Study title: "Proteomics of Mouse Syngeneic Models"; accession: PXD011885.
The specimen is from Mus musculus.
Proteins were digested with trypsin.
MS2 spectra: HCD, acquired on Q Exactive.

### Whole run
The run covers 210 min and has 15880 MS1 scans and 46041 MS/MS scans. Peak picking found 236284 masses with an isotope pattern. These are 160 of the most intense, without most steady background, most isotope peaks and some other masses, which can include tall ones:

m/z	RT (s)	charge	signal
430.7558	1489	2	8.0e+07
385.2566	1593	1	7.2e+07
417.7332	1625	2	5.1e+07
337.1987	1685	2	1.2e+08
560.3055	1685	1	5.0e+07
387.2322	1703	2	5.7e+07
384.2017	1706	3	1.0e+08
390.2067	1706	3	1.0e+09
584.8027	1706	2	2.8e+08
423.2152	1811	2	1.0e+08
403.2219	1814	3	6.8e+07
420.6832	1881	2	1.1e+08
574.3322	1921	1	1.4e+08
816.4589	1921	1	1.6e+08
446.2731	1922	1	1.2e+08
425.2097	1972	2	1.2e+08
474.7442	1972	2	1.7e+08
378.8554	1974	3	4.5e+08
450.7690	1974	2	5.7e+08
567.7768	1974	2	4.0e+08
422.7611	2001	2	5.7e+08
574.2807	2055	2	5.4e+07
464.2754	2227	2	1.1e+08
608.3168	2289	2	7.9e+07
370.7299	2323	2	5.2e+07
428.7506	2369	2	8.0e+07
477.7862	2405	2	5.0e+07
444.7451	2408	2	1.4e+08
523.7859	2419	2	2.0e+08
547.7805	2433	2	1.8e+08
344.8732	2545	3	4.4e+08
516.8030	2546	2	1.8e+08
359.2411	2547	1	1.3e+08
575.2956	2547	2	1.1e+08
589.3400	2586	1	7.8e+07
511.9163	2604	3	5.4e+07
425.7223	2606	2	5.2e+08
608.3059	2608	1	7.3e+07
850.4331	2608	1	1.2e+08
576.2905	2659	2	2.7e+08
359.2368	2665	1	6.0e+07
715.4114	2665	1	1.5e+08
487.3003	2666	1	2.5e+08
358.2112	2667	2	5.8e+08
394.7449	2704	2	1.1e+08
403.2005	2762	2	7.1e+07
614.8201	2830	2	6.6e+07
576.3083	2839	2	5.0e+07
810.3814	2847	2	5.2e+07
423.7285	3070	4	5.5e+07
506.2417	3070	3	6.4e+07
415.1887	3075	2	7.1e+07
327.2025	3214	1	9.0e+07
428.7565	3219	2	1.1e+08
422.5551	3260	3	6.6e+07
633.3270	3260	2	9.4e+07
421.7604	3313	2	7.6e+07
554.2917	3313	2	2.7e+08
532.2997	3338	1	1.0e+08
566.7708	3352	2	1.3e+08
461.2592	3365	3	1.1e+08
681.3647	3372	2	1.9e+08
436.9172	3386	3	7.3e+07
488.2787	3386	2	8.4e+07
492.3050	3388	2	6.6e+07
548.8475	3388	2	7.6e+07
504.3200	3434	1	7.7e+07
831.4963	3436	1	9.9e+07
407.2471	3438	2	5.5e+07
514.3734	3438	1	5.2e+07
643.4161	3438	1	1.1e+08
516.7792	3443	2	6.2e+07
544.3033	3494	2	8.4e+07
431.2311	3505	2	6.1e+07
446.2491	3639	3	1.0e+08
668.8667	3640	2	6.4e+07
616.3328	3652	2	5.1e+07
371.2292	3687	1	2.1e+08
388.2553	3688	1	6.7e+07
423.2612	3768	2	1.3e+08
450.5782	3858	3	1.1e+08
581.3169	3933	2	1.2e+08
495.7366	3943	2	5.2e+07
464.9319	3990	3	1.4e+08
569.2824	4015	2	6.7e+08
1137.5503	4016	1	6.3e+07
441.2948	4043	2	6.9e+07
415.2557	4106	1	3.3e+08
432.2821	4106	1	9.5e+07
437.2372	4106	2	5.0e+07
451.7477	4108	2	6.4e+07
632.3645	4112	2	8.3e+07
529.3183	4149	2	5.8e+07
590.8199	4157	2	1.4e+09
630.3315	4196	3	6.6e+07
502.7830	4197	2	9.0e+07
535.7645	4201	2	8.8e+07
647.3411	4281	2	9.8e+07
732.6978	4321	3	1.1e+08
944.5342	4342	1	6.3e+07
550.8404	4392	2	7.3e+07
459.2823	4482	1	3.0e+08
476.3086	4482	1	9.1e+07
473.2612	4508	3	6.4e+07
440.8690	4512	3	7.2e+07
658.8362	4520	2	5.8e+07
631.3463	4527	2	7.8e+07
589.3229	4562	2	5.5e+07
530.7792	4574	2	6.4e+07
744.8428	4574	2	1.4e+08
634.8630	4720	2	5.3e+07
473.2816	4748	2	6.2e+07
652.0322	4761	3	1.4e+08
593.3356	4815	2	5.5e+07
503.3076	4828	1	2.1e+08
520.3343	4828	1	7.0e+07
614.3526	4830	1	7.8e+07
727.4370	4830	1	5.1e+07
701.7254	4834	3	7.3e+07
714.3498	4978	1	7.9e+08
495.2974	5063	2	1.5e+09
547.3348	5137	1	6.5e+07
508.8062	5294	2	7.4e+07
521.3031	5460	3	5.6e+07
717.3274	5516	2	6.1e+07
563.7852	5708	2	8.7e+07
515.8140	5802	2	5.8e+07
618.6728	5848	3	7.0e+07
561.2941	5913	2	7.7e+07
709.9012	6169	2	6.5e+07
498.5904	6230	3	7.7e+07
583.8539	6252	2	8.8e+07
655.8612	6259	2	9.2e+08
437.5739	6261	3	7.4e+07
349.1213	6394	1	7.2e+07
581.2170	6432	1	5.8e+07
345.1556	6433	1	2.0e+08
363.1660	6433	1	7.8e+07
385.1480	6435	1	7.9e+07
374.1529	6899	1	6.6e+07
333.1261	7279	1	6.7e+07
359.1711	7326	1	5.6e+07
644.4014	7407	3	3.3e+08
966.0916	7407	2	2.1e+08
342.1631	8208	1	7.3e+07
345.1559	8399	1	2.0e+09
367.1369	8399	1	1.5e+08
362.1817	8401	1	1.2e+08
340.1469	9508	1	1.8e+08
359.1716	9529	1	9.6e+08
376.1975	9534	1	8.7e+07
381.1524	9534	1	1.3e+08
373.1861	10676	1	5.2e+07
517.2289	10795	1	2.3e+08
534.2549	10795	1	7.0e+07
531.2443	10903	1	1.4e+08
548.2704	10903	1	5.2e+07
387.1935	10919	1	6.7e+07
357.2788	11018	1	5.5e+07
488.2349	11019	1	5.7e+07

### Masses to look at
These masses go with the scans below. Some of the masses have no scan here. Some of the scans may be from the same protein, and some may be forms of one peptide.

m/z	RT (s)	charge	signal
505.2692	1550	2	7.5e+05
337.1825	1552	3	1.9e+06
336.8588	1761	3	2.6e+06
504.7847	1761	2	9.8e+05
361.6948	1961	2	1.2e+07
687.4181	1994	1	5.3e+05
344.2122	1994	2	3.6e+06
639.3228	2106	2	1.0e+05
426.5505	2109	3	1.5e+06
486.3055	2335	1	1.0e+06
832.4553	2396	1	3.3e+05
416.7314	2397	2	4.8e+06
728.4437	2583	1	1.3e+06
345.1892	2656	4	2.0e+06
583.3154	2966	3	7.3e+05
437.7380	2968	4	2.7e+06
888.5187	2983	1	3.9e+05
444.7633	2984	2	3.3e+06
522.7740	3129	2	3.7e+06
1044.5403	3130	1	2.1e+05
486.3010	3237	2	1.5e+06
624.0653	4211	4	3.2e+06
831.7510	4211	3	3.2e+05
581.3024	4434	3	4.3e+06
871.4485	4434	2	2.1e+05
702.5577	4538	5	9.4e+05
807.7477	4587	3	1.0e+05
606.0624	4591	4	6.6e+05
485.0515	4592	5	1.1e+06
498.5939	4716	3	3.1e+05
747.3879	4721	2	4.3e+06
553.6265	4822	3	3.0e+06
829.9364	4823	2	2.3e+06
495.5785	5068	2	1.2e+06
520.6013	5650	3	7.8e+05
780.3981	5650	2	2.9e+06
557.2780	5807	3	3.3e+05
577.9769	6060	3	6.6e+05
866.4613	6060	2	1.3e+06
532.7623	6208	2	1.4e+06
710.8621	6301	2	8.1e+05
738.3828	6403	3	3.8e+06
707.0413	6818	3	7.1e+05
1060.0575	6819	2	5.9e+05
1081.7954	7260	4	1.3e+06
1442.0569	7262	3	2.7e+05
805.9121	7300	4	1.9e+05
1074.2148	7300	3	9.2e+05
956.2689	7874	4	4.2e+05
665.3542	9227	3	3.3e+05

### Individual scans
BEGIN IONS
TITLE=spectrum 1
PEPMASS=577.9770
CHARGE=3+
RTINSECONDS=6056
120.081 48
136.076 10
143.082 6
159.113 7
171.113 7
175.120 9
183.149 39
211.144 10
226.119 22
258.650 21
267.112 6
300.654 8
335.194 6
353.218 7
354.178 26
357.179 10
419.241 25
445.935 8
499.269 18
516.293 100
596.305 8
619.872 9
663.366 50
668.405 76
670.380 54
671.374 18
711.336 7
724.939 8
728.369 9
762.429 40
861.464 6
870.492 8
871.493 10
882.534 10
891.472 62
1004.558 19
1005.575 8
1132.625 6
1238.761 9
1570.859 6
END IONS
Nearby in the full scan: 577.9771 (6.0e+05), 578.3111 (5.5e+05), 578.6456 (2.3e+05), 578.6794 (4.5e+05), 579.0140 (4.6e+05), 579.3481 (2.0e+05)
Best candidate: VSSTPQQIEVFPPFR
Assignment confidence: 0.99
Protein: Nuclear pore membrane glycoprotein 210 (Nup210, Q9QY81)
Interpreted peaks:
m/z 175.120: y1
m/z 419.241: y3
m/z 516.293: y4
m/z 258.650: y4 2+
m/z 663.366: y5
m/z 762.429: y6
m/z 891.472: y7
m/z 1004.558: y8
m/z 1132.625: y9
m/z 499.269: y4-NH3
m/z 357.179: b4-H2O
m/z 711.336: b7-NH3
m/z 159.113: a2
m/z 226.119: int. PQ
m/z 354.178: int. PQQ
m/z 596.305: int. PQQIE
m/z 120.081: imm F

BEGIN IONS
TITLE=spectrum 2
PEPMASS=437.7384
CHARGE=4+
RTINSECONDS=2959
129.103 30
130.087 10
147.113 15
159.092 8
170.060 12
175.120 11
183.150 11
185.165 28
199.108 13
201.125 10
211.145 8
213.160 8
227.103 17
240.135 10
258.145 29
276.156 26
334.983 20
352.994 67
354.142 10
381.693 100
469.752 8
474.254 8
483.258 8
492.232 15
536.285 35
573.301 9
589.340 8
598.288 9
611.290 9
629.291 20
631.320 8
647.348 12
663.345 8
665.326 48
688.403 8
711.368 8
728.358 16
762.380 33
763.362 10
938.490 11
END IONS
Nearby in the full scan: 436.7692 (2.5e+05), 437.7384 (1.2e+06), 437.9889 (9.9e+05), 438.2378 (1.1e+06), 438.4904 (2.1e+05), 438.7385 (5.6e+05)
Best candidate: VLDGPEKAPIVHTDEK
Assignment confidence: 0.99
Protein: Nuclear pore membrane glycoprotein 210 (Nup210, Q9QY81)
Interpreted peaks:
m/z 147.113: y1
m/z 276.156: y2
m/z 492.232: y4
m/z 629.291: y5
m/z 728.358: y6
m/z 938.490: y8
m/z 469.752: y8 2+
m/z 474.254: y13 3+
m/z 213.160: b2
m/z 129.103: y1-H2O
m/z 130.087: y1-NH3
m/z 258.145: y2-H2O
m/z 185.165: a2
m/z 354.142: int. HTD
m/z 663.345: int. PIVHTD

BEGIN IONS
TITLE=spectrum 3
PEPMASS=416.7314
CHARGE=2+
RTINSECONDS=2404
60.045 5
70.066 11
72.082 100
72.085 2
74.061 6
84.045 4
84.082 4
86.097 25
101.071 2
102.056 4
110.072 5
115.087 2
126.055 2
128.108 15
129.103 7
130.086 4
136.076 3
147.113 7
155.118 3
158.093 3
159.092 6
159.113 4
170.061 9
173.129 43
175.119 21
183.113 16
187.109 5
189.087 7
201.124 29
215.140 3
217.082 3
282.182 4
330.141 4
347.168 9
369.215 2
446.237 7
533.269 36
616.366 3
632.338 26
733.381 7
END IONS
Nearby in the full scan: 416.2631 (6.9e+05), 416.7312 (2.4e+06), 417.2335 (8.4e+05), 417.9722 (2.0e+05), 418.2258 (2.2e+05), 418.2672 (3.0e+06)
Best candidate: VTVSVGDR
Assignment confidence: 0.99
Protein: Nuclear pore membrane glycoprotein 210 (Nup210, Q9QY81)
Interpreted peaks:
m/z 175.119: y1
m/z 347.168: y3
m/z 446.237: y4
m/z 533.269: y5
m/z 632.338: y6
m/z 733.381: y7
m/z 201.124: b2
m/z 158.093: y1-NH3
m/z 330.141: y3-NH3
m/z 183.113: b2-H2O
m/z 282.182: b3-H2O
m/z 369.215: b4-H2O
m/z 173.129: a2
m/z 159.113: int. VS-CO
m/z 187.109: int. VS
m/z 60.045: imm S
m/z 72.082: imm V
m/z 74.061: imm T

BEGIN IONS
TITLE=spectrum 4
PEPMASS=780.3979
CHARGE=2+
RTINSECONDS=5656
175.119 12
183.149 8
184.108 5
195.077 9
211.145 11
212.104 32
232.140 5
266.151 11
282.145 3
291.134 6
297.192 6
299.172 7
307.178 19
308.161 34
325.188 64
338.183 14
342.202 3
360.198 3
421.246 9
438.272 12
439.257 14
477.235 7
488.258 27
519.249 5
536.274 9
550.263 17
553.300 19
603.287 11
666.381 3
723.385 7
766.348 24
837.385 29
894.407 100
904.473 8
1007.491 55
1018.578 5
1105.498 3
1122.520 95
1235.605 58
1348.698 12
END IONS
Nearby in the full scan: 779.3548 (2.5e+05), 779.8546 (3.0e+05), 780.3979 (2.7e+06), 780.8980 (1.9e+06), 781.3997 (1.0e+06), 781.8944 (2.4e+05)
Best candidate: NPLLDLGAYDQQGR
Assignment confidence: 0.99
Protein: Nuclear pore membrane glycoprotein 210 (Nup210, Q9QY81)
Interpreted peaks:
m/z 175.119: y1
m/z 232.140: y2
m/z 360.198: y3
m/z 488.258: y4
m/z 603.287: y5
m/z 766.348: y6
m/z 837.385: y7
m/z 894.407: y8
m/z 1007.491: y9
m/z 1122.520: y10
m/z 1235.605: y11
m/z 1348.698: y12
m/z 212.104: b2
m/z 325.188: b3
m/z 438.272: b4
m/z 553.300: b5
m/z 666.381: b6
m/z 1105.498: y10-NH3
m/z 195.077: b2-NH3
m/z 307.178: b3-H2O
m/z 308.161: b3-NH3
m/z 421.246: b4-NH3
m/z 536.274: b5-NH3
m/z 184.108: a2
m/z 297.192: a3
m/z 183.149: int. PL-CO
m/z 211.145: int. PL
m/z 342.202: int. LLD
m/z 439.257: int. PLLD

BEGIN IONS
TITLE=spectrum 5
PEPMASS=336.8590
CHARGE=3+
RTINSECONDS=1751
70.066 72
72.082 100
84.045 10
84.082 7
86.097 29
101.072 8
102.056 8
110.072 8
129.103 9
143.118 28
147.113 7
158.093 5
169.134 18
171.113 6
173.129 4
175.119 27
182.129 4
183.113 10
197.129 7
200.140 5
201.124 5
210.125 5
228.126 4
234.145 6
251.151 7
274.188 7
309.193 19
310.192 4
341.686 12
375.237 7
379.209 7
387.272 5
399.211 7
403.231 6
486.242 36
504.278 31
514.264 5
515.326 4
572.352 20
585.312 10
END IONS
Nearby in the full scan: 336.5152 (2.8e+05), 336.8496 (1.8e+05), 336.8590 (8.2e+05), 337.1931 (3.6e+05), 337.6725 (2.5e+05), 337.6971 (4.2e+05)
Best candidate: QVVPVSSHR
Assignment confidence: 0.99
Protein: Nuclear pore membrane glycoprotein 210 (Nup210, Q9QY81)
Interpreted peaks:
m/z 175.119: y1
m/z 399.211: y3
m/z 486.242: y4
m/z 585.312: y5
m/z 341.686: y6 2+
m/z 228.126: y6 3+
m/z 158.093: y1-NH3
m/z 210.125: b2-H2O
m/z 309.193: b3-H2O
m/z 101.072: a1
m/z 200.140: a2
m/z 169.134: int. VP-CO
m/z 197.129: int. VP
m/z 70.066: imm P
m/z 72.082: imm V
m/z 84.045: imm Q-NH3
m/z 110.072: imm H

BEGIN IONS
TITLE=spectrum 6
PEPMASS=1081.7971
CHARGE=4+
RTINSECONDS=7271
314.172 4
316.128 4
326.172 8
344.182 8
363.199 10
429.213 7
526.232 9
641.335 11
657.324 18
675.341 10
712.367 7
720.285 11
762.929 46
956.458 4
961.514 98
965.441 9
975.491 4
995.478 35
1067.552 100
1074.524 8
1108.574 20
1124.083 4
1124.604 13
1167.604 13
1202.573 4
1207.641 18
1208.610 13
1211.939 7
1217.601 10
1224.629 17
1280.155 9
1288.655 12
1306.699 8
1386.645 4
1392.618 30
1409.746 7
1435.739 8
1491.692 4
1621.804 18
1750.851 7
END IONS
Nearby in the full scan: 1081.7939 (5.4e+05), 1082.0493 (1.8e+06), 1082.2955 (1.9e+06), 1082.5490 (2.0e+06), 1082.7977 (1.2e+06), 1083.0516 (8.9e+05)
Best candidate: ITELSMPSDQYELQLQNSIPDPQGDPARPVAILTQDTSR
Assignment confidence: 0.90
Protein: Nuclear pore membrane glycoprotein 210 (Nup210, Q9QY81)
Interpreted peaks:
m/z 363.199: y3
m/z 762.929: y14 2+
m/z 961.514: y18 2+
m/z 641.335: y18 3+
m/z 1067.552: y20 2+
m/z 1124.083: y21 2+
m/z 1167.604: y22 2+
m/z 1224.629: y23 2+
m/z 1288.655: y24 2+
m/z 344.182: b3
m/z 675.341: b6
m/z 1280.155: y24-NH3 2+
m/z 326.172: b3-H2O
m/z 657.324: b6-H2O
m/z 720.285: int. PSDQYE

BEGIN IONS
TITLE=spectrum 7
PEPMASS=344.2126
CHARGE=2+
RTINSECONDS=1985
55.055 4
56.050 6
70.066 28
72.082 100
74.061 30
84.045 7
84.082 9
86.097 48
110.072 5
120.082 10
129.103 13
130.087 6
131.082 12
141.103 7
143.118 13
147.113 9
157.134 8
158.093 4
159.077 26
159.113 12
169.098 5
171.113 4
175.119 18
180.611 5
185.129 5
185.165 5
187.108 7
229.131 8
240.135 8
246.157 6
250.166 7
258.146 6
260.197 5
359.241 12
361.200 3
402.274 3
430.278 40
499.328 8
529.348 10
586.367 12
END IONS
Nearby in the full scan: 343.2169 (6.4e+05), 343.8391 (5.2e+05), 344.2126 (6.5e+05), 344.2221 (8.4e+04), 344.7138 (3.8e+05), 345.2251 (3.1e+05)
Best candidate: TGVAIAR
Assignment confidence: 0.99
Protein: Nuclear pore membrane glycoprotein 210 (Nup210, Q9QY81)
Interpreted peaks:
m/z 175.119: y1
m/z 246.157: y2
m/z 359.241: y3
m/z 430.278: y4
m/z 529.348: y5
m/z 586.367: y6
m/z 159.077: b2
m/z 258.146: b3
m/z 158.093: y1-NH3
m/z 229.131: y2-NH3
m/z 240.135: b3-H2O
m/z 74.061: a1
m/z 131.082: a2
m/z 143.118: int. VA-CO
m/z 157.134: int. AI-CO
m/z 171.113: int. VA
m/z 185.129: int. AI
m/z 72.082: imm V
m/z 86.097: imm L/I

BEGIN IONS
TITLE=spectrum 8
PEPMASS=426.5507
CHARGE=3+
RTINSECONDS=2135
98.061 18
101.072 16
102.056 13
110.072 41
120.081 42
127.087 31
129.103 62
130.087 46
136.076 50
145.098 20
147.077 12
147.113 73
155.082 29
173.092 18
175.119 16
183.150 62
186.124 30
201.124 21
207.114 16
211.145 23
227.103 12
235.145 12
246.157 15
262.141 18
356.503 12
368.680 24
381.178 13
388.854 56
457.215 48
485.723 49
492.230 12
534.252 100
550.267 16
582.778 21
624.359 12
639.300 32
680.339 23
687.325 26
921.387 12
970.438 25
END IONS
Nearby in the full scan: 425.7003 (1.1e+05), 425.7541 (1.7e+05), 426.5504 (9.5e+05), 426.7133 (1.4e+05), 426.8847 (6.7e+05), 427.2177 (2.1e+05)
Best candidate: LPPGPEHC[+57.0215]SGVK
Assignment confidence: 0.99
Protein: Nuclear pore membrane glycoprotein 210 (Nup210, Q9QY81)
Interpreted peaks:
m/z 147.113: y1
m/z 550.267: y5
m/z 687.325: y6
m/z 457.215: y8 2+
m/z 970.438: y9
m/z 485.723: y9 2+
m/z 534.252: y10 2+
m/z 356.503: y10 3+
m/z 582.778: y11 2+
m/z 388.854: y11 3+
m/z 211.145: b2
m/z 129.103: y1-H2O
m/z 130.087: y1-NH3
m/z 183.150: a2
m/z 127.087: int. PG-CO
m/z 155.082: int. PG
m/z 227.103: int. PE
m/z 381.178: int. PGPE
m/z 102.056: imm E
m/z 110.072: imm H

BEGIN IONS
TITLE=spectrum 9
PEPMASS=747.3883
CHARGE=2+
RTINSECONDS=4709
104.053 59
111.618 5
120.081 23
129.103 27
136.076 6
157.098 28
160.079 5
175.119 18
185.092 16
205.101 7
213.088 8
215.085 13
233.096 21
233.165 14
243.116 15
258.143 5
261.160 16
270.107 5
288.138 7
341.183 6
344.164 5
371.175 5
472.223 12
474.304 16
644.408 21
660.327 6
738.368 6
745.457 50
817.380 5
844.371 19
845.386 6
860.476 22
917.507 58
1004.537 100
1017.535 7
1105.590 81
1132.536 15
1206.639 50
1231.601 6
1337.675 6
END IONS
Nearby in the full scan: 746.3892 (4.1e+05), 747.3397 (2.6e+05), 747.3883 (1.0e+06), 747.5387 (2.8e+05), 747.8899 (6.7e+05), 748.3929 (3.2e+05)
Best candidate: GVMTTSGDTGLSVIR
Assignment confidence: 0.99
Protein: Nuclear pore membrane glycoprotein 210 (Nup210, Q9QY81)
Interpreted peaks:
m/z 175.119: y1
m/z 474.304: y4
m/z 644.408: y6
m/z 745.457: y7
m/z 860.476: y8
m/z 917.507: y9
m/z 1004.537: y10
m/z 1105.590: y11
m/z 1206.639: y12
m/z 1337.675: y13
m/z 157.098: b2
m/z 288.138: b3
m/z 371.175: b4-H2O
m/z 472.223: b5-H2O
m/z 129.103: a2
m/z 205.101: int. MT-CO
m/z 215.085: int. MT-H2O
m/z 233.096: int. MT
m/z 258.143: int. GLS
m/z 104.053: imm M

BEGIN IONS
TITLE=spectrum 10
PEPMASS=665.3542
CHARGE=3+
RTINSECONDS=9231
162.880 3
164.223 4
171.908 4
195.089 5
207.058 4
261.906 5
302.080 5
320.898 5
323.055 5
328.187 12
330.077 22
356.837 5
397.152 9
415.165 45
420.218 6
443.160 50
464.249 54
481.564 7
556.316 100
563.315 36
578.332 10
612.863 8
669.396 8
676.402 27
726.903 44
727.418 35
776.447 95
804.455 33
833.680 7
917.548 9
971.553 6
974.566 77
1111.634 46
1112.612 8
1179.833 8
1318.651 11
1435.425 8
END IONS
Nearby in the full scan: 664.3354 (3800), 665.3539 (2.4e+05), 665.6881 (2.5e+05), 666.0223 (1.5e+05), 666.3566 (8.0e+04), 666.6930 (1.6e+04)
Best candidate: C[+39.9949]DAIVDLIHGIQIVSTTR
Assignment confidence: 0.70
Protein: Nuclear pore membrane glycoprotein 210 (Nup210, Q9QY81), if the peptide is right
Interpreted peaks:
m/z 464.249: y4
m/z 563.315: y5
m/z 676.402: y6
m/z 804.455: y7
m/z 917.548: y8
m/z 974.566: y9
m/z 1111.634: y10
m/z 556.316: y10 2+
m/z 612.863: y11 2+
m/z 669.396: y12 2+
m/z 726.903: y13 2+
m/z 776.447: y14 2+
m/z 330.077: b3
m/z 443.160: b4
m/z 1318.651: b12
m/z 302.080: a3
m/z 415.165: a4
m/z 195.089: int. HG
m/z 328.187: int. IVD

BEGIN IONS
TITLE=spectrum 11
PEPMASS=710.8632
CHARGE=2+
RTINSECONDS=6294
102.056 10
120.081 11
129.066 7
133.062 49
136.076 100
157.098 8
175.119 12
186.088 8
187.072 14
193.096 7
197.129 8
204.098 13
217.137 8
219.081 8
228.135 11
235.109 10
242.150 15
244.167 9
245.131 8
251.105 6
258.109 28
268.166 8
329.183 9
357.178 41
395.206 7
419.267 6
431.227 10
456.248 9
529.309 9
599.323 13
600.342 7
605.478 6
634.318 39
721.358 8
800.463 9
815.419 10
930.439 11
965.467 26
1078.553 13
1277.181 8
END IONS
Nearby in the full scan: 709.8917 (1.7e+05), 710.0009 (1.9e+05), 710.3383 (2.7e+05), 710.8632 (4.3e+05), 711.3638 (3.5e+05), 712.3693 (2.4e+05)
Best candidate: VGAEVPFSPGLYAN
Assignment confidence: 0.99
Protein: Nuclear pore membrane glycoprotein 210 (Nup210, Q9QY81)
Interpreted peaks:
m/z 133.062: y1
m/z 204.098: y2
m/z 634.318: y6
m/z 721.358: y7
m/z 965.467: y9
m/z 157.098: b2
m/z 228.135: b3
m/z 357.178: b4
m/z 456.248: b5
m/z 186.088: y2-H2O
m/z 187.072: y2-NH3
m/z 329.183: a4
m/z 129.066: int. GA
m/z 197.129: int. VP
m/z 235.109: int. FS
m/z 245.131: int. PF
m/z 258.109: int. GAE
m/z 268.166: int. PGL
m/z 431.227: int. VPFS
m/z 599.323: int. PFSPGL
m/z 102.056: imm E
m/z 120.081: imm F
m/z 136.076: imm Y

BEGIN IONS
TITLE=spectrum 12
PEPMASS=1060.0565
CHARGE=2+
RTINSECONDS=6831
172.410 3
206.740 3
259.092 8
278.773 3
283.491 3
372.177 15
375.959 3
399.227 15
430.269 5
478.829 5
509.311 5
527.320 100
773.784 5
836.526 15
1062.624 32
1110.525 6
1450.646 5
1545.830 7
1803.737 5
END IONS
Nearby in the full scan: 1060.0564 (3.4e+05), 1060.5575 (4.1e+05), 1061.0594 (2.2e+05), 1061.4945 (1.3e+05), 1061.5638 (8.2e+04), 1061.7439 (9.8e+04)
Best candidate: EELIEEWQPEPLVPPVSK
Assignment confidence: 0.90
Protein: Serine palmitoyltransferase 1 (Sptlc1, O35704)
Interpreted peaks:
m/z 430.269: y4
m/z 527.320: y5
m/z 836.526: y8
m/z 1062.624: y10
m/z 259.092: b2
m/z 372.177: b3
m/z 509.311: y5-H2O

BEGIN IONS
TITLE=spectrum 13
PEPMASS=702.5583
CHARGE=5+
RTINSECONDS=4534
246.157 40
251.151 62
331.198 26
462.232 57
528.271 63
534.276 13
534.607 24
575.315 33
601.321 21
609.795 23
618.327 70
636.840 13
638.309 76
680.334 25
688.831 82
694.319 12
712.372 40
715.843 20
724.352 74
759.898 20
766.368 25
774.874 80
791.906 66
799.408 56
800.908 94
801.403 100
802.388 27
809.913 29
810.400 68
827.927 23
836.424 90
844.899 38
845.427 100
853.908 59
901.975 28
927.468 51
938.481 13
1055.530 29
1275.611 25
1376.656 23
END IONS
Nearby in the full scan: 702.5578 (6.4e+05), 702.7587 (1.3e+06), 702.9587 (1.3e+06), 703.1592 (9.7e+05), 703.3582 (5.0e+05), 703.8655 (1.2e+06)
Best candidate: LHGLQTVSVHEASGTTAISATATGYQQSHLSEAR
Assignment confidence: 0.99
Protein: Nuclear pore membrane glycoprotein 210 (Nup210, Q9QY81)
Interpreted peaks:
m/z 246.157: y2
m/z 462.232: y4
m/z 575.315: y5
m/z 712.372: y6
m/z 799.408: y7
m/z 927.468: y8
m/z 1055.530: y9
m/z 528.271: y9 2+
m/z 609.795: y10 2+
m/z 1275.611: y11
m/z 638.309: y11 2+
m/z 1376.656: y12
m/z 688.831: y12 2+
m/z 724.352: y13 2+
m/z 774.874: y14 2+
m/z 810.400: y15 2+
m/z 853.908: y16 2+
m/z 251.151: b2
m/z 601.321: b11 2+
m/z 636.840: b12 2+
m/z 809.913: b16 2+
m/z 845.427: b17 2+
m/z 901.975: b18 2+
m/z 715.843: y13-NH3 2+
m/z 766.368: y14-NH3 2+
m/z 844.899: y16-H2O 2+
m/z 800.908: b16-H2O 2+
m/z 801.403: b16-NH3 2+
m/z 836.424: b17-H2O 2+

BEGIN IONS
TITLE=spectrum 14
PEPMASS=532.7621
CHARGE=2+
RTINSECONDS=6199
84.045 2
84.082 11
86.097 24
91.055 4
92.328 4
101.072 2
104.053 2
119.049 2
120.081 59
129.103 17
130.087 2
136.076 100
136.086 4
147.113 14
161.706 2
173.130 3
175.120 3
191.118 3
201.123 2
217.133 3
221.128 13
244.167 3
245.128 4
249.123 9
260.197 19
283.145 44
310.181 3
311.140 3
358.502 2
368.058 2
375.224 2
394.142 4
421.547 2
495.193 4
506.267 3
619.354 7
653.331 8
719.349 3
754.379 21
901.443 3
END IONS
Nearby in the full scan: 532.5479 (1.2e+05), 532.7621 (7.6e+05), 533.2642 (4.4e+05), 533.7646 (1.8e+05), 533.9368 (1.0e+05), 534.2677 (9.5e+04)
Best candidate: YFTFMDLK
Assignment confidence: 0.99
Protein: Nuclear pore membrane glycoprotein 210 (Nup210, Q9QY81)
Interpreted peaks:
m/z 147.113: y1
m/z 260.197: y2
m/z 375.224: y3
m/z 506.267: y4
m/z 653.331: y5
m/z 754.379: y6
m/z 901.443: y7
m/z 311.140: b2
m/z 129.103: y1-H2O
m/z 130.087: y1-NH3
m/z 283.145: a2
m/z 221.128: int. FT-CO
m/z 249.123: int. FT
m/z 394.142: int. FMD
m/z 495.193: int. TFMD
m/z 84.082: imm K-NH3
m/z 86.097: imm L/I
m/z 104.053: imm M
m/z 120.081: imm F
m/z 136.076: imm Y

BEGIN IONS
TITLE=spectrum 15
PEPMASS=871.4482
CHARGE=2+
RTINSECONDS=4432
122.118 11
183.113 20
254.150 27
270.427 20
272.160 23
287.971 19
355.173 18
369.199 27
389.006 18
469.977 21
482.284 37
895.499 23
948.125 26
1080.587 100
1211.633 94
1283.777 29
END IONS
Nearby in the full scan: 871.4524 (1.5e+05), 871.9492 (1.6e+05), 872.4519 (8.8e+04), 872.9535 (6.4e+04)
Best candidate: VTAMQMGQSNLVLGHR
Assignment confidence: 0.90
Protein: Nuclear pore membrane glycoprotein 210 (Nup210, Q9QY81)
Interpreted peaks:
m/z 369.199: y3
m/z 482.284: y4
m/z 895.499: y8
m/z 1080.587: y10
m/z 1211.633: y11
m/z 272.160: b3
m/z 183.113: b2-H2O
m/z 254.150: b3-H2O

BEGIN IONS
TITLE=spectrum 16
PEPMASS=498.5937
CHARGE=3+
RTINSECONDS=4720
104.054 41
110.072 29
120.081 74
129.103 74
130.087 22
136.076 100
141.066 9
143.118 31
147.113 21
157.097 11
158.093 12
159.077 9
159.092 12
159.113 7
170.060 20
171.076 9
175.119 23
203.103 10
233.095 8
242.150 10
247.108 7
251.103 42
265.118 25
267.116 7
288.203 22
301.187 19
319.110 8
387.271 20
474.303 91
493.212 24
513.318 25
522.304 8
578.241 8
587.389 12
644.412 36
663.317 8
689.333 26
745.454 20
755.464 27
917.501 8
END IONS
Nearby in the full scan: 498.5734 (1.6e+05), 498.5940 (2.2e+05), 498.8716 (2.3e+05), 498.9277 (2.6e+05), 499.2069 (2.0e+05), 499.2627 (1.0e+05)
Same neutral mass as scan 9, in a different charge state and at about the same time. Recurring here: that scan's b2, y1, y4, y6, y7 and y9.
Best candidate: GVMTTSGDTGLSVIR
Assignment confidence: 0.99
Protein: Nuclear pore membrane glycoprotein 210 (Nup210, Q9QY81)
Interpreted peaks:
m/z 175.119: y1
m/z 288.203: y2
m/z 387.271: y3
m/z 474.303: y4
m/z 587.389: y5
m/z 644.412: y6
m/z 745.454: y7
m/z 917.501: y9
m/z 157.097: b2
m/z 158.093: y1-NH3
m/z 129.103: a2
m/z 104.054: imm M

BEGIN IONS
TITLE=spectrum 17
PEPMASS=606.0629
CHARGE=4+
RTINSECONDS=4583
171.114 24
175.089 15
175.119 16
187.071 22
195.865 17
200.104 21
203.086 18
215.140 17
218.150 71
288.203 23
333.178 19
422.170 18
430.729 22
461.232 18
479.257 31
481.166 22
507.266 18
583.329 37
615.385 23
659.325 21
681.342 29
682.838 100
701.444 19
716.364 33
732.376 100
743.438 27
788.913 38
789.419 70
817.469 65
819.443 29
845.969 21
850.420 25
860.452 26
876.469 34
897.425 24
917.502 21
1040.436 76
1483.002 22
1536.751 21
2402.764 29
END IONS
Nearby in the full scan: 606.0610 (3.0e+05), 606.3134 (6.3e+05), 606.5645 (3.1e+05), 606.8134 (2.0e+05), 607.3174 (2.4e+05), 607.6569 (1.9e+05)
Best candidate: ADAQGSTTLLVSYTHGHVHLDAK
Assignment confidence: 0.99
Protein: Nuclear pore membrane glycoprotein 210 (Nup210, Q9QY81)
Interpreted peaks:
m/z 218.150: y2
m/z 333.178: y3
m/z 583.329: y5
m/z 819.443: y7
m/z 876.469: y8
m/z 507.266: y9 2+
m/z 682.838: y12 2+
m/z 732.376: y13 2+
m/z 788.913: y14 2+
m/z 187.071: b2
m/z 659.325: b19 3+
m/z 789.419: y14 2+ iso1

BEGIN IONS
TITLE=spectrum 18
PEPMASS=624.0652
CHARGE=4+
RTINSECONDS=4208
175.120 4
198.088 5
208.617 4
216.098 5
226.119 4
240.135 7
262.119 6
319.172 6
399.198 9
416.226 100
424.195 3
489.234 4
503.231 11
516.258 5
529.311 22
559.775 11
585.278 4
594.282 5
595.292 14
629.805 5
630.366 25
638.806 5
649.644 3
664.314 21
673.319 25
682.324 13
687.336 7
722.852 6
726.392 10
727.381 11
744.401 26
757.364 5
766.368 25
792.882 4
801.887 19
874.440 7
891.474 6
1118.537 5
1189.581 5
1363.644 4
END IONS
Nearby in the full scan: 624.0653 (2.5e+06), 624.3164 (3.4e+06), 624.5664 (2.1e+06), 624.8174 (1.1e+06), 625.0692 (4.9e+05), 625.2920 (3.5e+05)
Best candidate: ASPQHSPHYLASSPAAFNTLPSGR
Assignment confidence: 0.99
Protein: Nuclear pore membrane glycoprotein 210 (Nup210, Q9QY81)
Interpreted peaks:
m/z 175.120: y1
m/z 319.172: y3
m/z 416.226: y4
m/z 208.617: y4 2+
m/z 529.311: y5
m/z 630.366: y6
m/z 744.401: y7
m/z 891.474: y8
m/z 503.231: b9 2+
m/z 1118.537: b10
m/z 559.775: b10 2+
m/z 1189.581: b11
m/z 595.292: b11 2+
m/z 638.806: b12 2+
m/z 1363.644: b13
m/z 682.324: b13 2+
m/z 766.368: b15 2+
m/z 801.887: b16 2+
m/z 399.198: y4-NH3
m/z 726.392: y7-H2O
m/z 727.381: y7-NH3
m/z 874.440: y8-NH3
m/z 629.805: b12-H2O 2+
m/z 673.319: b13-H2O 2+
m/z 757.364: b15-H2O 2+
m/z 792.882: b16-H2O 2+
m/z 198.088: int. NT-H2O
m/z 216.098: int. NT
m/z 226.119: int. PQ
m/z 240.135: int. PAA
m/z 262.119: int. FN

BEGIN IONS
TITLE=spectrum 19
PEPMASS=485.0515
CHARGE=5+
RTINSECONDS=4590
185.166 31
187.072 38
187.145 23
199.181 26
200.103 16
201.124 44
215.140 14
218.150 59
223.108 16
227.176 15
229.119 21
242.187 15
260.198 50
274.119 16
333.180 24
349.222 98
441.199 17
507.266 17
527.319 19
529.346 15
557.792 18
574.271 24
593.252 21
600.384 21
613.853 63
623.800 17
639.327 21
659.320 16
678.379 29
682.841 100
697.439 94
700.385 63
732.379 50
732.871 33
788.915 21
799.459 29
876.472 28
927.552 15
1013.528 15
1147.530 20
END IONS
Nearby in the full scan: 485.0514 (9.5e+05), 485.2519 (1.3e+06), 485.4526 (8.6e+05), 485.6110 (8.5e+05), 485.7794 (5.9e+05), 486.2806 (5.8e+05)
The same neutral mass as scan 17, at another charge and at about the same time. Recurring here: that scan's b19 3+, y2, y3, y8, y9 2+, y12 2+, y13 2+ and y14 2+.
Best candidate: ADAQGSTTLLVSYTHGHVHLDAK
Assignment confidence: 0.99
Protein: Nuclear pore membrane glycoprotein 210 (Nup210, Q9QY81)
Interpreted peaks:
m/z 218.150: y2
m/z 333.180: y3
m/z 876.472: y8
m/z 1013.528: y9
m/z 507.266: y9 2+
m/z 557.792: y10 2+
m/z 639.327: y11 2+
m/z 682.841: y12 2+
m/z 732.379: y13 2+
m/z 788.915: y14 2+
m/z 187.072: b2
m/z 659.320: b19 3+
m/z 201.124: y2-NH3

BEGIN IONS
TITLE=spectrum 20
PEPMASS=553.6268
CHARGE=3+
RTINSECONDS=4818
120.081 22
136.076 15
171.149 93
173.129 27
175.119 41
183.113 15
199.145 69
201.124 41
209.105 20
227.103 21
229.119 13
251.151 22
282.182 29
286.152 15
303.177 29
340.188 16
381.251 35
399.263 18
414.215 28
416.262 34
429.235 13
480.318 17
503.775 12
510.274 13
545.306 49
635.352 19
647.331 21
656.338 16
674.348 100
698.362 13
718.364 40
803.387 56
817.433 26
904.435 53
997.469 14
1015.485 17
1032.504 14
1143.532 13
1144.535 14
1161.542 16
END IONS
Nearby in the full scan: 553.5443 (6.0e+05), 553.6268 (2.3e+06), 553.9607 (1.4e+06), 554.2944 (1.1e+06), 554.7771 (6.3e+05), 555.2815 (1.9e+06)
Best candidate: VVVTVEQTEEELQR
Assignment confidence: 0.99
Protein: Serine palmitoyltransferase 1 (Sptlc1, O35704)
Interpreted peaks:
m/z 175.119: y1
m/z 303.177: y2
m/z 416.262: y3
m/z 545.306: y4
m/z 674.348: y5
m/z 803.387: y6
m/z 904.435: y7
m/z 1032.504: y8
m/z 1161.542: y9
m/z 199.145: b2
m/z 399.263: b4
m/z 286.152: y2-NH3
m/z 656.338: y5-H2O
m/z 1143.532: y9-H2O
m/z 381.251: b4-H2O
m/z 480.318: b5-H2O
m/z 171.149: a2
m/z 173.129: int. VT-CO
m/z 183.113: int. VT-H2O
m/z 201.124: int. VT
m/z 229.119: int. VE
m/z 429.235: int. VTVE
m/z 1144.535: y9-H2O iso1
Looks chimeric with: IHYVGQNEPELLVAHAYTR/4 at m/z 553.29, with b2 251.151, b3 414.215, y5 647.331, b6 698.362, y6 718.364, y7 817.433

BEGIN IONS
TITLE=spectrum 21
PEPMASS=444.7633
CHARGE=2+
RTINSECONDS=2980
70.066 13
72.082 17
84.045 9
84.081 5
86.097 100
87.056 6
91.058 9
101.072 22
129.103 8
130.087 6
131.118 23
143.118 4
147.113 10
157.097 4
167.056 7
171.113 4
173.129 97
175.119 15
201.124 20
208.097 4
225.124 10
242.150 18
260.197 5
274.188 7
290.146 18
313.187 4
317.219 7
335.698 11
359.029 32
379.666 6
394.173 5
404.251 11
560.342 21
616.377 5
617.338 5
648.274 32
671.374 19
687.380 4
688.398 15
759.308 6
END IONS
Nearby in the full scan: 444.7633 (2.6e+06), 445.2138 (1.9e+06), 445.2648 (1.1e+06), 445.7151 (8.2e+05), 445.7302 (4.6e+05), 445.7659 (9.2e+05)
Best candidate: SLQGVSGLK
Assignment confidence: 0.99
Protein: Serine palmitoyltransferase 1 (Sptlc1, O35704)
Interpreted peaks:
m/z 147.113: y1
m/z 260.197: y2
m/z 317.219: y3
m/z 404.251: y4
m/z 560.342: y6
m/z 688.398: y7
m/z 201.124: b2
m/z 129.103: y1-H2O
m/z 130.087: y1-NH3
m/z 671.374: y7-NH3
m/z 335.698: y7-H2O 2+
m/z 173.129: a2
m/z 143.118: int. GL-CO
m/z 157.097: int. GV
m/z 171.113: int. GL
m/z 242.150: int. LQ
m/z 72.082: imm V
m/z 84.045: imm Q-NH3
m/z 84.081: imm K-NH3
m/z 86.097: imm L/I
m/z 101.072: imm Q

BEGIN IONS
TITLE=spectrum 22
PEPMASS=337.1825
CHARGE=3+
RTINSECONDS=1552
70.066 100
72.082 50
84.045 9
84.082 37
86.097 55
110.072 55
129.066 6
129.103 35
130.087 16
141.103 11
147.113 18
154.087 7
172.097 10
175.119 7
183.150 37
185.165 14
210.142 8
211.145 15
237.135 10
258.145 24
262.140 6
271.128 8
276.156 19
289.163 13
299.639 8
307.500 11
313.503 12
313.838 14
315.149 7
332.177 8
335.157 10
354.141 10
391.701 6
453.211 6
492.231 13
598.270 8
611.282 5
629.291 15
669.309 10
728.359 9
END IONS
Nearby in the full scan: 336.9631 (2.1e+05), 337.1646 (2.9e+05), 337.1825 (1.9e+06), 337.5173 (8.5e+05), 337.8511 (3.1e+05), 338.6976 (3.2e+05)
Against scan 2, this peptide measures about 738.40 Da lighter. Recurring here: that scan's y1, y2, y4, y5 and y6.
Best candidate: APIVHTDEK
Assignment confidence: 0.99
Protein: Nuclear pore membrane glycoprotein 210 (Nup210, Q9QY81)
Interpreted peaks:
m/z 147.113: y1
m/z 276.156: y2
m/z 492.231: y4
m/z 629.291: y5
m/z 315.149: y5 2+
m/z 728.359: y6
m/z 313.503: y8 3+
m/z 129.103: y1-H2O
m/z 130.087: y1-NH3
m/z 258.145: y2-H2O
m/z 611.282: y5-H2O
m/z 141.103: a2
m/z 183.150: int. PI-CO
m/z 211.145: int. PI
m/z 237.135: int. VH
m/z 354.141: int. HTD
m/z 453.211: int. VHTD
m/z 70.066: imm P
m/z 72.082: imm V
m/z 84.045: imm E-H2O
m/z 84.082: imm K-NH3
m/z 86.097: imm L/I
m/z 110.072: imm H
m/z 313.838: y8 3+ iso1

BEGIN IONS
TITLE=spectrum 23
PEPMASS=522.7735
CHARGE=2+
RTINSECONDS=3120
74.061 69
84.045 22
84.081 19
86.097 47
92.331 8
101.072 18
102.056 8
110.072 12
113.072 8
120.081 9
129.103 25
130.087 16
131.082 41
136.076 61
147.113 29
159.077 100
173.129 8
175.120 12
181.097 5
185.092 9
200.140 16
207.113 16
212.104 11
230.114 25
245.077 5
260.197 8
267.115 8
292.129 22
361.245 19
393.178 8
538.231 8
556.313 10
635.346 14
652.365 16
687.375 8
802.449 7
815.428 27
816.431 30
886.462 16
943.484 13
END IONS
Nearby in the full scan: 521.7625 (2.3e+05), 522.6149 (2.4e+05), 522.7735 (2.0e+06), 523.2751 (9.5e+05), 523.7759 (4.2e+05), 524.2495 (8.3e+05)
Best candidate: TGAYQYTIK
Assignment confidence: 0.99
Protein: Nuclear pore membrane glycoprotein 210 (Nup210, Q9QY81)
Interpreted peaks:
m/z 147.113: y1
m/z 260.197: y2
m/z 361.245: y3
m/z 652.365: y5
m/z 815.428: y6
m/z 886.462: y7
m/z 943.484: y8
m/z 159.077: b2
m/z 230.114: b3
m/z 393.178: b4
m/z 129.103: y1-H2O
m/z 130.087: y1-NH3
m/z 635.346: y5-NH3
m/z 212.104: b3-H2O
m/z 74.061: a1
m/z 131.082: a2
m/z 292.129: int. YQ
m/z 84.045: imm Q-NH3
m/z 84.081: imm K-NH3
m/z 86.097: imm L/I
m/z 101.072: imm Q
m/z 136.076: imm Y

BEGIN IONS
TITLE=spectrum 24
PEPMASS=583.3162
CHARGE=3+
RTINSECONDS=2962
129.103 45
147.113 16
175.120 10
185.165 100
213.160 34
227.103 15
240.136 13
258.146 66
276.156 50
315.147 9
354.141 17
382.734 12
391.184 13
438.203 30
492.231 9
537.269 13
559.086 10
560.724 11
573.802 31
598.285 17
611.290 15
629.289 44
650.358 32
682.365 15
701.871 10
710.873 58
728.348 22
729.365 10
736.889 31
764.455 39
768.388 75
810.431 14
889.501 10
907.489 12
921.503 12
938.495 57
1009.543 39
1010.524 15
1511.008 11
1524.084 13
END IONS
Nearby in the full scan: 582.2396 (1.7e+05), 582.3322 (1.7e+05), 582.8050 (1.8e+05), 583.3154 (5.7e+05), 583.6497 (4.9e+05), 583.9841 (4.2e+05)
Same neutral mass as scan 2, at another charge and at about the same time. The peaks in common include scan 2's b2, y1, y2, y4, y5, y6 and y8.
Best candidate: VLDGPEKAPIVHTDEK
Assignment confidence: 0.99
Protein: Nuclear pore membrane glycoprotein 210 (Nup210, Q9QY81)
Interpreted peaks:
m/z 147.113: y1
m/z 276.156: y2
m/z 391.184: y3
m/z 492.231: y4
m/z 629.289: y5
m/z 315.147: y5 2+
m/z 728.348: y6
m/z 938.495: y8
m/z 1009.543: y9
m/z 682.365: y12 2+
m/z 710.873: y13 2+
m/z 768.388: y14 2+
m/z 213.160: b2
m/z 810.431: b8
m/z 907.489: b9
m/z 736.889: b14 2+
m/z 129.103: y1-H2O
m/z 258.146: y2-H2O
m/z 701.871: y13-H2O 2+
m/z 185.165: a2
m/z 227.103: int. PE
m/z 354.141: int. HTD

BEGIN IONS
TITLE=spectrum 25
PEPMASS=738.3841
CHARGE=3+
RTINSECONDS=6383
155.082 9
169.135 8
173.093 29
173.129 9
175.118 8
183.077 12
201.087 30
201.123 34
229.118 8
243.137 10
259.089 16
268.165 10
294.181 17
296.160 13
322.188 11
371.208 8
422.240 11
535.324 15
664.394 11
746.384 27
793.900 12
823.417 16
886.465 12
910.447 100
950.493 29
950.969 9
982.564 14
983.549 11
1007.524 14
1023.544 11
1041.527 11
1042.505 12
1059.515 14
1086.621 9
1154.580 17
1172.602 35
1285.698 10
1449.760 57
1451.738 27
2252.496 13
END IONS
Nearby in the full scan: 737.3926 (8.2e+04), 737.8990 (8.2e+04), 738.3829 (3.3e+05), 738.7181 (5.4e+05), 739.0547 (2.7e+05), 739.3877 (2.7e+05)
Best candidate: EAIEALHPESLISC[+57.0215]QLQFK
Assignment confidence: 0.99
Protein: Nuclear pore membrane glycoprotein 210 (Nup210, Q9QY81)
Interpreted peaks:
m/z 294.181: y2
m/z 422.240: y3
m/z 535.324: y4
m/z 268.165: y4 2+
m/z 823.417: y6
m/z 910.447: y7
m/z 1023.544: y8
m/z 1449.760: y12
m/z 793.900: y13 2+
m/z 950.493: y16 2+
m/z 201.087: b2
m/z 183.077: b2-H2O
m/z 296.160: b3-H2O
m/z 746.384: b7-H2O
m/z 1059.515: b10-H2O
m/z 1172.602: b11-H2O
m/z 1285.698: b12-H2O
m/z 173.093: a2
m/z 173.129: int. SL-CO
m/z 201.123: int. SL
m/z 243.137: int. IE
m/z 322.188: int. ALH

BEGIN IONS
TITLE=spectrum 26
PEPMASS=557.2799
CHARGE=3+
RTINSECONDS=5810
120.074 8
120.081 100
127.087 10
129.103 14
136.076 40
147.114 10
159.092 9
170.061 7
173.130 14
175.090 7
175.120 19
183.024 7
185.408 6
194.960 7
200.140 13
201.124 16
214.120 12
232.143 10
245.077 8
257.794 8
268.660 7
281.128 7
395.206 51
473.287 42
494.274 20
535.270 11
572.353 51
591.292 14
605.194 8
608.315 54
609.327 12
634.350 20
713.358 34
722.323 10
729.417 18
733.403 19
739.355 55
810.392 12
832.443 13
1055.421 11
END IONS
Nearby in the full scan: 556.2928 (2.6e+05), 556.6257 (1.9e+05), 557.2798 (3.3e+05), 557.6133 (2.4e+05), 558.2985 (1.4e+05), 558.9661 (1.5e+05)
Best candidate: LPPQYNFAMNVYGR
Assignment confidence: 0.99
Protein: Nuclear pore membrane glycoprotein 210 (Nup210, Q9QY81)
Interpreted peaks:
m/z 175.120: y1
m/z 232.143: y2
m/z 395.206: y3
m/z 494.274: y4
m/z 608.315: y5
m/z 739.355: y6
m/z 810.392: y7
m/z 713.358: b6
m/z 591.292: y5-NH3
m/z 722.323: y6-NH3
m/z 214.120: int. NV
m/z 120.081: imm F
m/z 136.076: imm Y

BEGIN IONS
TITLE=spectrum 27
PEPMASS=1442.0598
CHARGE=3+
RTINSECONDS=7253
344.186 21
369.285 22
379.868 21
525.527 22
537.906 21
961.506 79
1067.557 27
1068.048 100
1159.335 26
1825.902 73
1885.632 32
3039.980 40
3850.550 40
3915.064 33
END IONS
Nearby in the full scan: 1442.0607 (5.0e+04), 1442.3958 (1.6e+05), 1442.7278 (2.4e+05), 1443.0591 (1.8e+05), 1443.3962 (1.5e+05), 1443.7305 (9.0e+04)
Same neutral mass as scan 6, in a different charge state and at about the same time. Shared peaks include that scan's b3, y18 2+ and y20 2+.
Best candidate: ITELSMPSDQYELQLQNSIPDPQGDPARPVAILTQDTSR
Assignment confidence: 0.60
Protein: Nuclear pore membrane glycoprotein 210 (Nup210, Q9QY81), if the peptide is right
Interpreted peaks:
m/z 961.506: y18 2+
m/z 1067.557: y20 2+
m/z 344.186: b3

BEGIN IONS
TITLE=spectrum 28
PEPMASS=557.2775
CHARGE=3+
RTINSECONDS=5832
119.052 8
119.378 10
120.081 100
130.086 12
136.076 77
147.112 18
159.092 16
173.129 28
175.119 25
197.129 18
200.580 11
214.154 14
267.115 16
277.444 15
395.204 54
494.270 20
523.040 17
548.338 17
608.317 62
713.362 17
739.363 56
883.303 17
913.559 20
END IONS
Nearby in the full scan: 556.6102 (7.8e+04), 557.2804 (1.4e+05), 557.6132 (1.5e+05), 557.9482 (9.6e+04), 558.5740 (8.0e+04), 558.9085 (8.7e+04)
The same precursor as scan 26 and at about the same time. The peaks in common include that scan's b6, y1, y3, y4, y5 and y6.
Best candidate: LPPQYNFAMNVYGR
Assignment confidence: 0.90
Protein: Nuclear pore membrane glycoprotein 210 (Nup210, Q9QY81)
Interpreted peaks:
m/z 175.119: y1
m/z 395.204: y3
m/z 494.270: y4
m/z 608.317: y5
m/z 739.363: y6
m/z 713.362: b6
m/z 120.081: imm F
m/z 136.076: imm Y

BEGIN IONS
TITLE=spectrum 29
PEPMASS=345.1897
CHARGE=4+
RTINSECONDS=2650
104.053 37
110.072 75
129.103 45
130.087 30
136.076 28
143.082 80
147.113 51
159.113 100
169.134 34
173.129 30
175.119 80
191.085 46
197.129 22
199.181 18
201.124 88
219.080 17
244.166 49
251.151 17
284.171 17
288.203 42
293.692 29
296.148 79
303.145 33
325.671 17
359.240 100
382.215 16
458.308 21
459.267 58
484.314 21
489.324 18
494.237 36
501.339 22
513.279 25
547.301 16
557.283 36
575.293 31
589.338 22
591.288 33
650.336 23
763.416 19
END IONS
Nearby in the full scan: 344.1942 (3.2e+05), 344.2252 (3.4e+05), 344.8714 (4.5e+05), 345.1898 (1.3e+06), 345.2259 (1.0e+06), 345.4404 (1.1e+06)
Best candidate: ISMSPVLHTQHK
Assignment confidence: 0.99
Protein: Nuclear pore membrane glycoprotein 210 (Nup210, Q9QY81)
Interpreted peaks:
m/z 147.113: y1
m/z 284.171: y2
m/z 513.279: y4
m/z 650.336: y5
m/z 325.671: y5 2+
m/z 763.416: y6
m/z 382.215: y6 2+
m/z 201.124: b2
m/z 129.103: y1-H2O
m/z 130.087: y1-NH3
m/z 173.129: a2
m/z 104.053: imm M
m/z 110.072: imm H

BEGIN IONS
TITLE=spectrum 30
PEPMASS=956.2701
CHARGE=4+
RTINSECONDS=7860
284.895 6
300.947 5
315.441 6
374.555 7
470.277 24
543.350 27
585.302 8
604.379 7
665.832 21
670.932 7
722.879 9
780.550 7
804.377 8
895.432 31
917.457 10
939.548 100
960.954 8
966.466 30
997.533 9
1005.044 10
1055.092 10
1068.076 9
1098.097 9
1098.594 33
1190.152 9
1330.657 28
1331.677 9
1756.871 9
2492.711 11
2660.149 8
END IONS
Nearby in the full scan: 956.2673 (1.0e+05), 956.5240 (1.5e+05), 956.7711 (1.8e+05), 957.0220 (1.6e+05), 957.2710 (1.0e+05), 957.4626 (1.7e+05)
Best candidate: VLMTC[+57.0215]QALGEQVIALSVGNRPSLSNPFPAVEPTVVK
Assignment confidence: 0.60
Protein: Nuclear pore membrane glycoprotein 210 (Nup210, Q9QY81), if the peptide is right
Interpreted peaks:
m/z 543.350: y5
m/z 939.548: y9
m/z 470.277: y9 2+
m/z 1005.044: y19 2+
m/z 1098.097: y21 2+
m/z 1190.152: y23 2+
m/z 804.377: b7
m/z 917.457: b8
m/z 1330.657: b12

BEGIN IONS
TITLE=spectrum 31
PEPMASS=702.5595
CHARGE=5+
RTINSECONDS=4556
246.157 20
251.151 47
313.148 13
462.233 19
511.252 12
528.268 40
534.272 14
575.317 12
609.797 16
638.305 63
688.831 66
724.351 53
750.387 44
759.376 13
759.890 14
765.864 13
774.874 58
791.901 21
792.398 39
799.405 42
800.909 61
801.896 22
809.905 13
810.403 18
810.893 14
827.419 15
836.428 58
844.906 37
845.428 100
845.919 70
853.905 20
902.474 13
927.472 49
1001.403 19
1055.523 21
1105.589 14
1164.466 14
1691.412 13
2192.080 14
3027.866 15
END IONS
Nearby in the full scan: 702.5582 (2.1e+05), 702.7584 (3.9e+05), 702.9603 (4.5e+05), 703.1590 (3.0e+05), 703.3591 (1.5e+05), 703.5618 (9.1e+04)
Same precursor as scan 13 and at about the same time. Recurring here: that scan's y9 2+, y10 2+, y11 2+, y12 2+, y13 2+, y14 2+, y15 2+ and y16 2+.
Best candidate: LHGLQTVSVHEASGTTAISATATGYQQSHLSEAR
Assignment confidence: 0.99
Protein: Nuclear pore membrane glycoprotein 210 (Nup210, Q9QY81)
Interpreted peaks:
m/z 246.157: y2
m/z 462.233: y4
m/z 575.317: y5
m/z 799.405: y7
m/z 927.472: y8
m/z 1055.523: y9
m/z 528.268: y9 2+
m/z 609.797: y10 2+
m/z 638.305: y11 2+
m/z 688.831: y12 2+
m/z 724.351: y13 2+
m/z 774.874: y14 2+
m/z 810.403: y15 2+
m/z 853.905: y16 2+
m/z 251.151: b2
m/z 759.376: b15 2+
m/z 809.905: b16 2+
m/z 845.428: b17 2+
m/z 765.864: y14-H2O 2+
m/z 844.906: y16-H2O 2+
m/z 750.387: b15-H2O 2+
m/z 800.909: b16-H2O 2+
m/z 836.428: b17-H2O 2+

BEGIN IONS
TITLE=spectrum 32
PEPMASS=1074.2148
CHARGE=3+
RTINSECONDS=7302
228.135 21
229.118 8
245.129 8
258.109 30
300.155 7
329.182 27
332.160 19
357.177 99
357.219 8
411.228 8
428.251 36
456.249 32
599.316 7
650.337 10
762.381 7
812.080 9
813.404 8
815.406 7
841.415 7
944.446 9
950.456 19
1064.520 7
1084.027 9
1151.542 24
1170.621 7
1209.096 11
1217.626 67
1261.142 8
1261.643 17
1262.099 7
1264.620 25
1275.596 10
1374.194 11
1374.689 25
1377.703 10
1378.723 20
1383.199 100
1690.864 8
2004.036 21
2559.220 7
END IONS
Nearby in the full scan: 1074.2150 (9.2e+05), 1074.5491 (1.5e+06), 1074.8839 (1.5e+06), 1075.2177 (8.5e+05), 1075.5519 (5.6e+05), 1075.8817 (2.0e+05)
Relative to scan 11, the neutral mass is about 1799.91 Da heavier. The peaks in common include that scan's b3, b4 and b5. Shifted by that mass: that scan's y2 to 2004.036 (y18 here).
Best candidate: VGAEVPFSPGLYANQAEILLSNHYTSSEVK
Assignment confidence: 0.90
Protein: Nuclear pore membrane glycoprotein 210 (Nup210, Q9QY81)
Interpreted peaks:
m/z 650.337: y6
m/z 813.404: y7
m/z 950.456: y8
m/z 1064.520: y9
m/z 1151.542: y10
m/z 1264.620: y11
m/z 1377.703: y12
m/z 1690.864: y15
m/z 2004.036: y18
m/z 1084.027: y19 2+
m/z 1261.142: y23 2+
m/z 1383.199: y25 2+
m/z 228.135: b3
m/z 357.177: b4
m/z 456.249: b5
m/z 1217.626: b12
m/z 357.219: y3-H2O
m/z 1209.096: y22-NH3 2+
m/z 1374.194: y25-H2O 2+
m/z 1374.689: y25-NH3 2+
m/z 329.182: a4
m/z 428.251: a5
m/z 229.118: int. EV
m/z 245.129: int. PF
m/z 258.109: int. GAE
m/z 300.155: int. AEV
m/z 332.160: int. PFS
m/z 1261.643: y23 2+ iso1

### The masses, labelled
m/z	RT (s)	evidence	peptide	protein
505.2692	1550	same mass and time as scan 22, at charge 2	APIVHTDEK	Nup210
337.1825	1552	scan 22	APIVHTDEK	Nup210
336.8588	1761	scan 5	QVVPVSSHR	Nup210
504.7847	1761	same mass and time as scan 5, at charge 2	QVVPVSSHR	Nup210
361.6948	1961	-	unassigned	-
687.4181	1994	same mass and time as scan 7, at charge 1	TGVAIAR	Nup210
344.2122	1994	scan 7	TGVAIAR	Nup210
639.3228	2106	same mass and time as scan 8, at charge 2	LPPGPEHC[+57.0215]SGVK	Nup210
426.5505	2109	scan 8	LPPGPEHC[+57.0215]SGVK	Nup210
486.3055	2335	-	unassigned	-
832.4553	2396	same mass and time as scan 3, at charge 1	VTVSVGDR	Nup210
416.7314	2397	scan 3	VTVSVGDR	Nup210
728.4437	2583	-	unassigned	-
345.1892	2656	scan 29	ISMSPVLHTQHK	Nup210
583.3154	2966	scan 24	VLDGPEKAPIVHTDEK	Nup210
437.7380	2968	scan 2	VLDGPEKAPIVHTDEK	Nup210
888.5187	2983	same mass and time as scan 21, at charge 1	SLQGVSGLK	Sptlc1
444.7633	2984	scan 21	SLQGVSGLK	Sptlc1
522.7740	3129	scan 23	TGAYQYTIK	Nup210
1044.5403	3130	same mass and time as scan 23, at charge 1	TGAYQYTIK	Nup210
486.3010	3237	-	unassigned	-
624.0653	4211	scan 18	ASPQHSPHYLASSPAAFNTLPSGR	Nup210
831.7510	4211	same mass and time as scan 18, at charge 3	ASPQHSPHYLASSPAAFNTLPSGR	Nup210
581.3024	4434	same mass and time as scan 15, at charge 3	VTAMQMGQSNLVLGHR	Nup210
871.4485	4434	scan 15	VTAMQMGQSNLVLGHR	Nup210
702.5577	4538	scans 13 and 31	LHGLQTVSVHEASGTTAISATATGYQQSHLSEAR	Nup210
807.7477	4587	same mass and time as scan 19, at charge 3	ADAQGSTTLLVSYTHGHVHLDAK	Nup210
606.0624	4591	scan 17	ADAQGSTTLLVSYTHGHVHLDAK	Nup210
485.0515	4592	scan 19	ADAQGSTTLLVSYTHGHVHLDAK	Nup210
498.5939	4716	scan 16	GVMTTSGDTGLSVIR	Nup210
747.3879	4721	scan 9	GVMTTSGDTGLSVIR	Nup210
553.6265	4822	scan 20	VVVTVEQTEEELQR	Sptlc1
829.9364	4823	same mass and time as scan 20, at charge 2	VVVTVEQTEEELQR	Sptlc1
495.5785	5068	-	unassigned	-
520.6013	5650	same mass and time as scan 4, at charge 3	NPLLDLGAYDQQGR	Nup210
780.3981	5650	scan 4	NPLLDLGAYDQQGR	Nup210
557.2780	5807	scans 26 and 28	LPPQYNFAMNVYGR	Nup210
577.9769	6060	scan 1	VSSTPQQIEVFPPFR	Nup210
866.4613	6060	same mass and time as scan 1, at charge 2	VSSTPQQIEVFPPFR	Nup210
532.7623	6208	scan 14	YFTFMDLK	Nup210
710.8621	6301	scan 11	VGAEVPFSPGLYAN	Nup210
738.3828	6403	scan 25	EAIEALHPESLISC[+57.0215]QLQFK	Nup210
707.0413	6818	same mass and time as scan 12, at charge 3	EELIEEWQPEPLVPPVSK	Sptlc1
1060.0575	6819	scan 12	EELIEEWQPEPLVPPVSK	Sptlc1
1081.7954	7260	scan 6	ITELSMPSDQYELQLQNSIPDPQGDPARPVAILTQDTSR	Nup210
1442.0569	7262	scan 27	ITELSMPSDQYELQLQNSIPDPQGDPARPVAILTQDTSR (uncertain)	Nup210, if the peptide is right
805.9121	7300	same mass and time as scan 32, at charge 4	VGAEVPFSPGLYANQAEILLSNHYTSSEVK	Nup210
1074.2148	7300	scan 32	VGAEVPFSPGLYANQAEILLSNHYTSSEVK	Nup210
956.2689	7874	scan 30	VLMTC[+57.0215]QALGEQVIALSVGNRPSLSNPFPAVEPTVVK (uncertain)	Nup210, if the peptide is right
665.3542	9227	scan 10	C[+39.9949]DAIVDLIHGIQIVSTTR (uncertain)	Nup210, if the peptide is right

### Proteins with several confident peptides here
- Scans 1, 2, 3, 4, 5, 6, 7, 8, 9, 11, 13, 14, 15, 16, 17, 18, 19, 22, 23, 24, 25, 26, 28, 29, 31 and 32: 21 peptides of Nuclear pore membrane glycoprotein 210 (Nup210, Q9QY81). These scans cover residues 271-325, 469-477, 501-515, 598-609, 612-634, 775-797, 839-872, 1013-1020, 1068-1082, 1233-1246, 1322-1337, 1379-1390, 1522-1528, 1577-1584, 1598-1616, 1681-1710 and 1847-1870 of its 1886 residues. Scans 10, 27 and 30 may belong here too.
- Scans 12, 20 and 21: 3 peptides of Serine palmitoyltransferase 1 (Sptlc1, O35704). These scans cover residues 58-75, 376-384 and 446-459 of its 473 residues.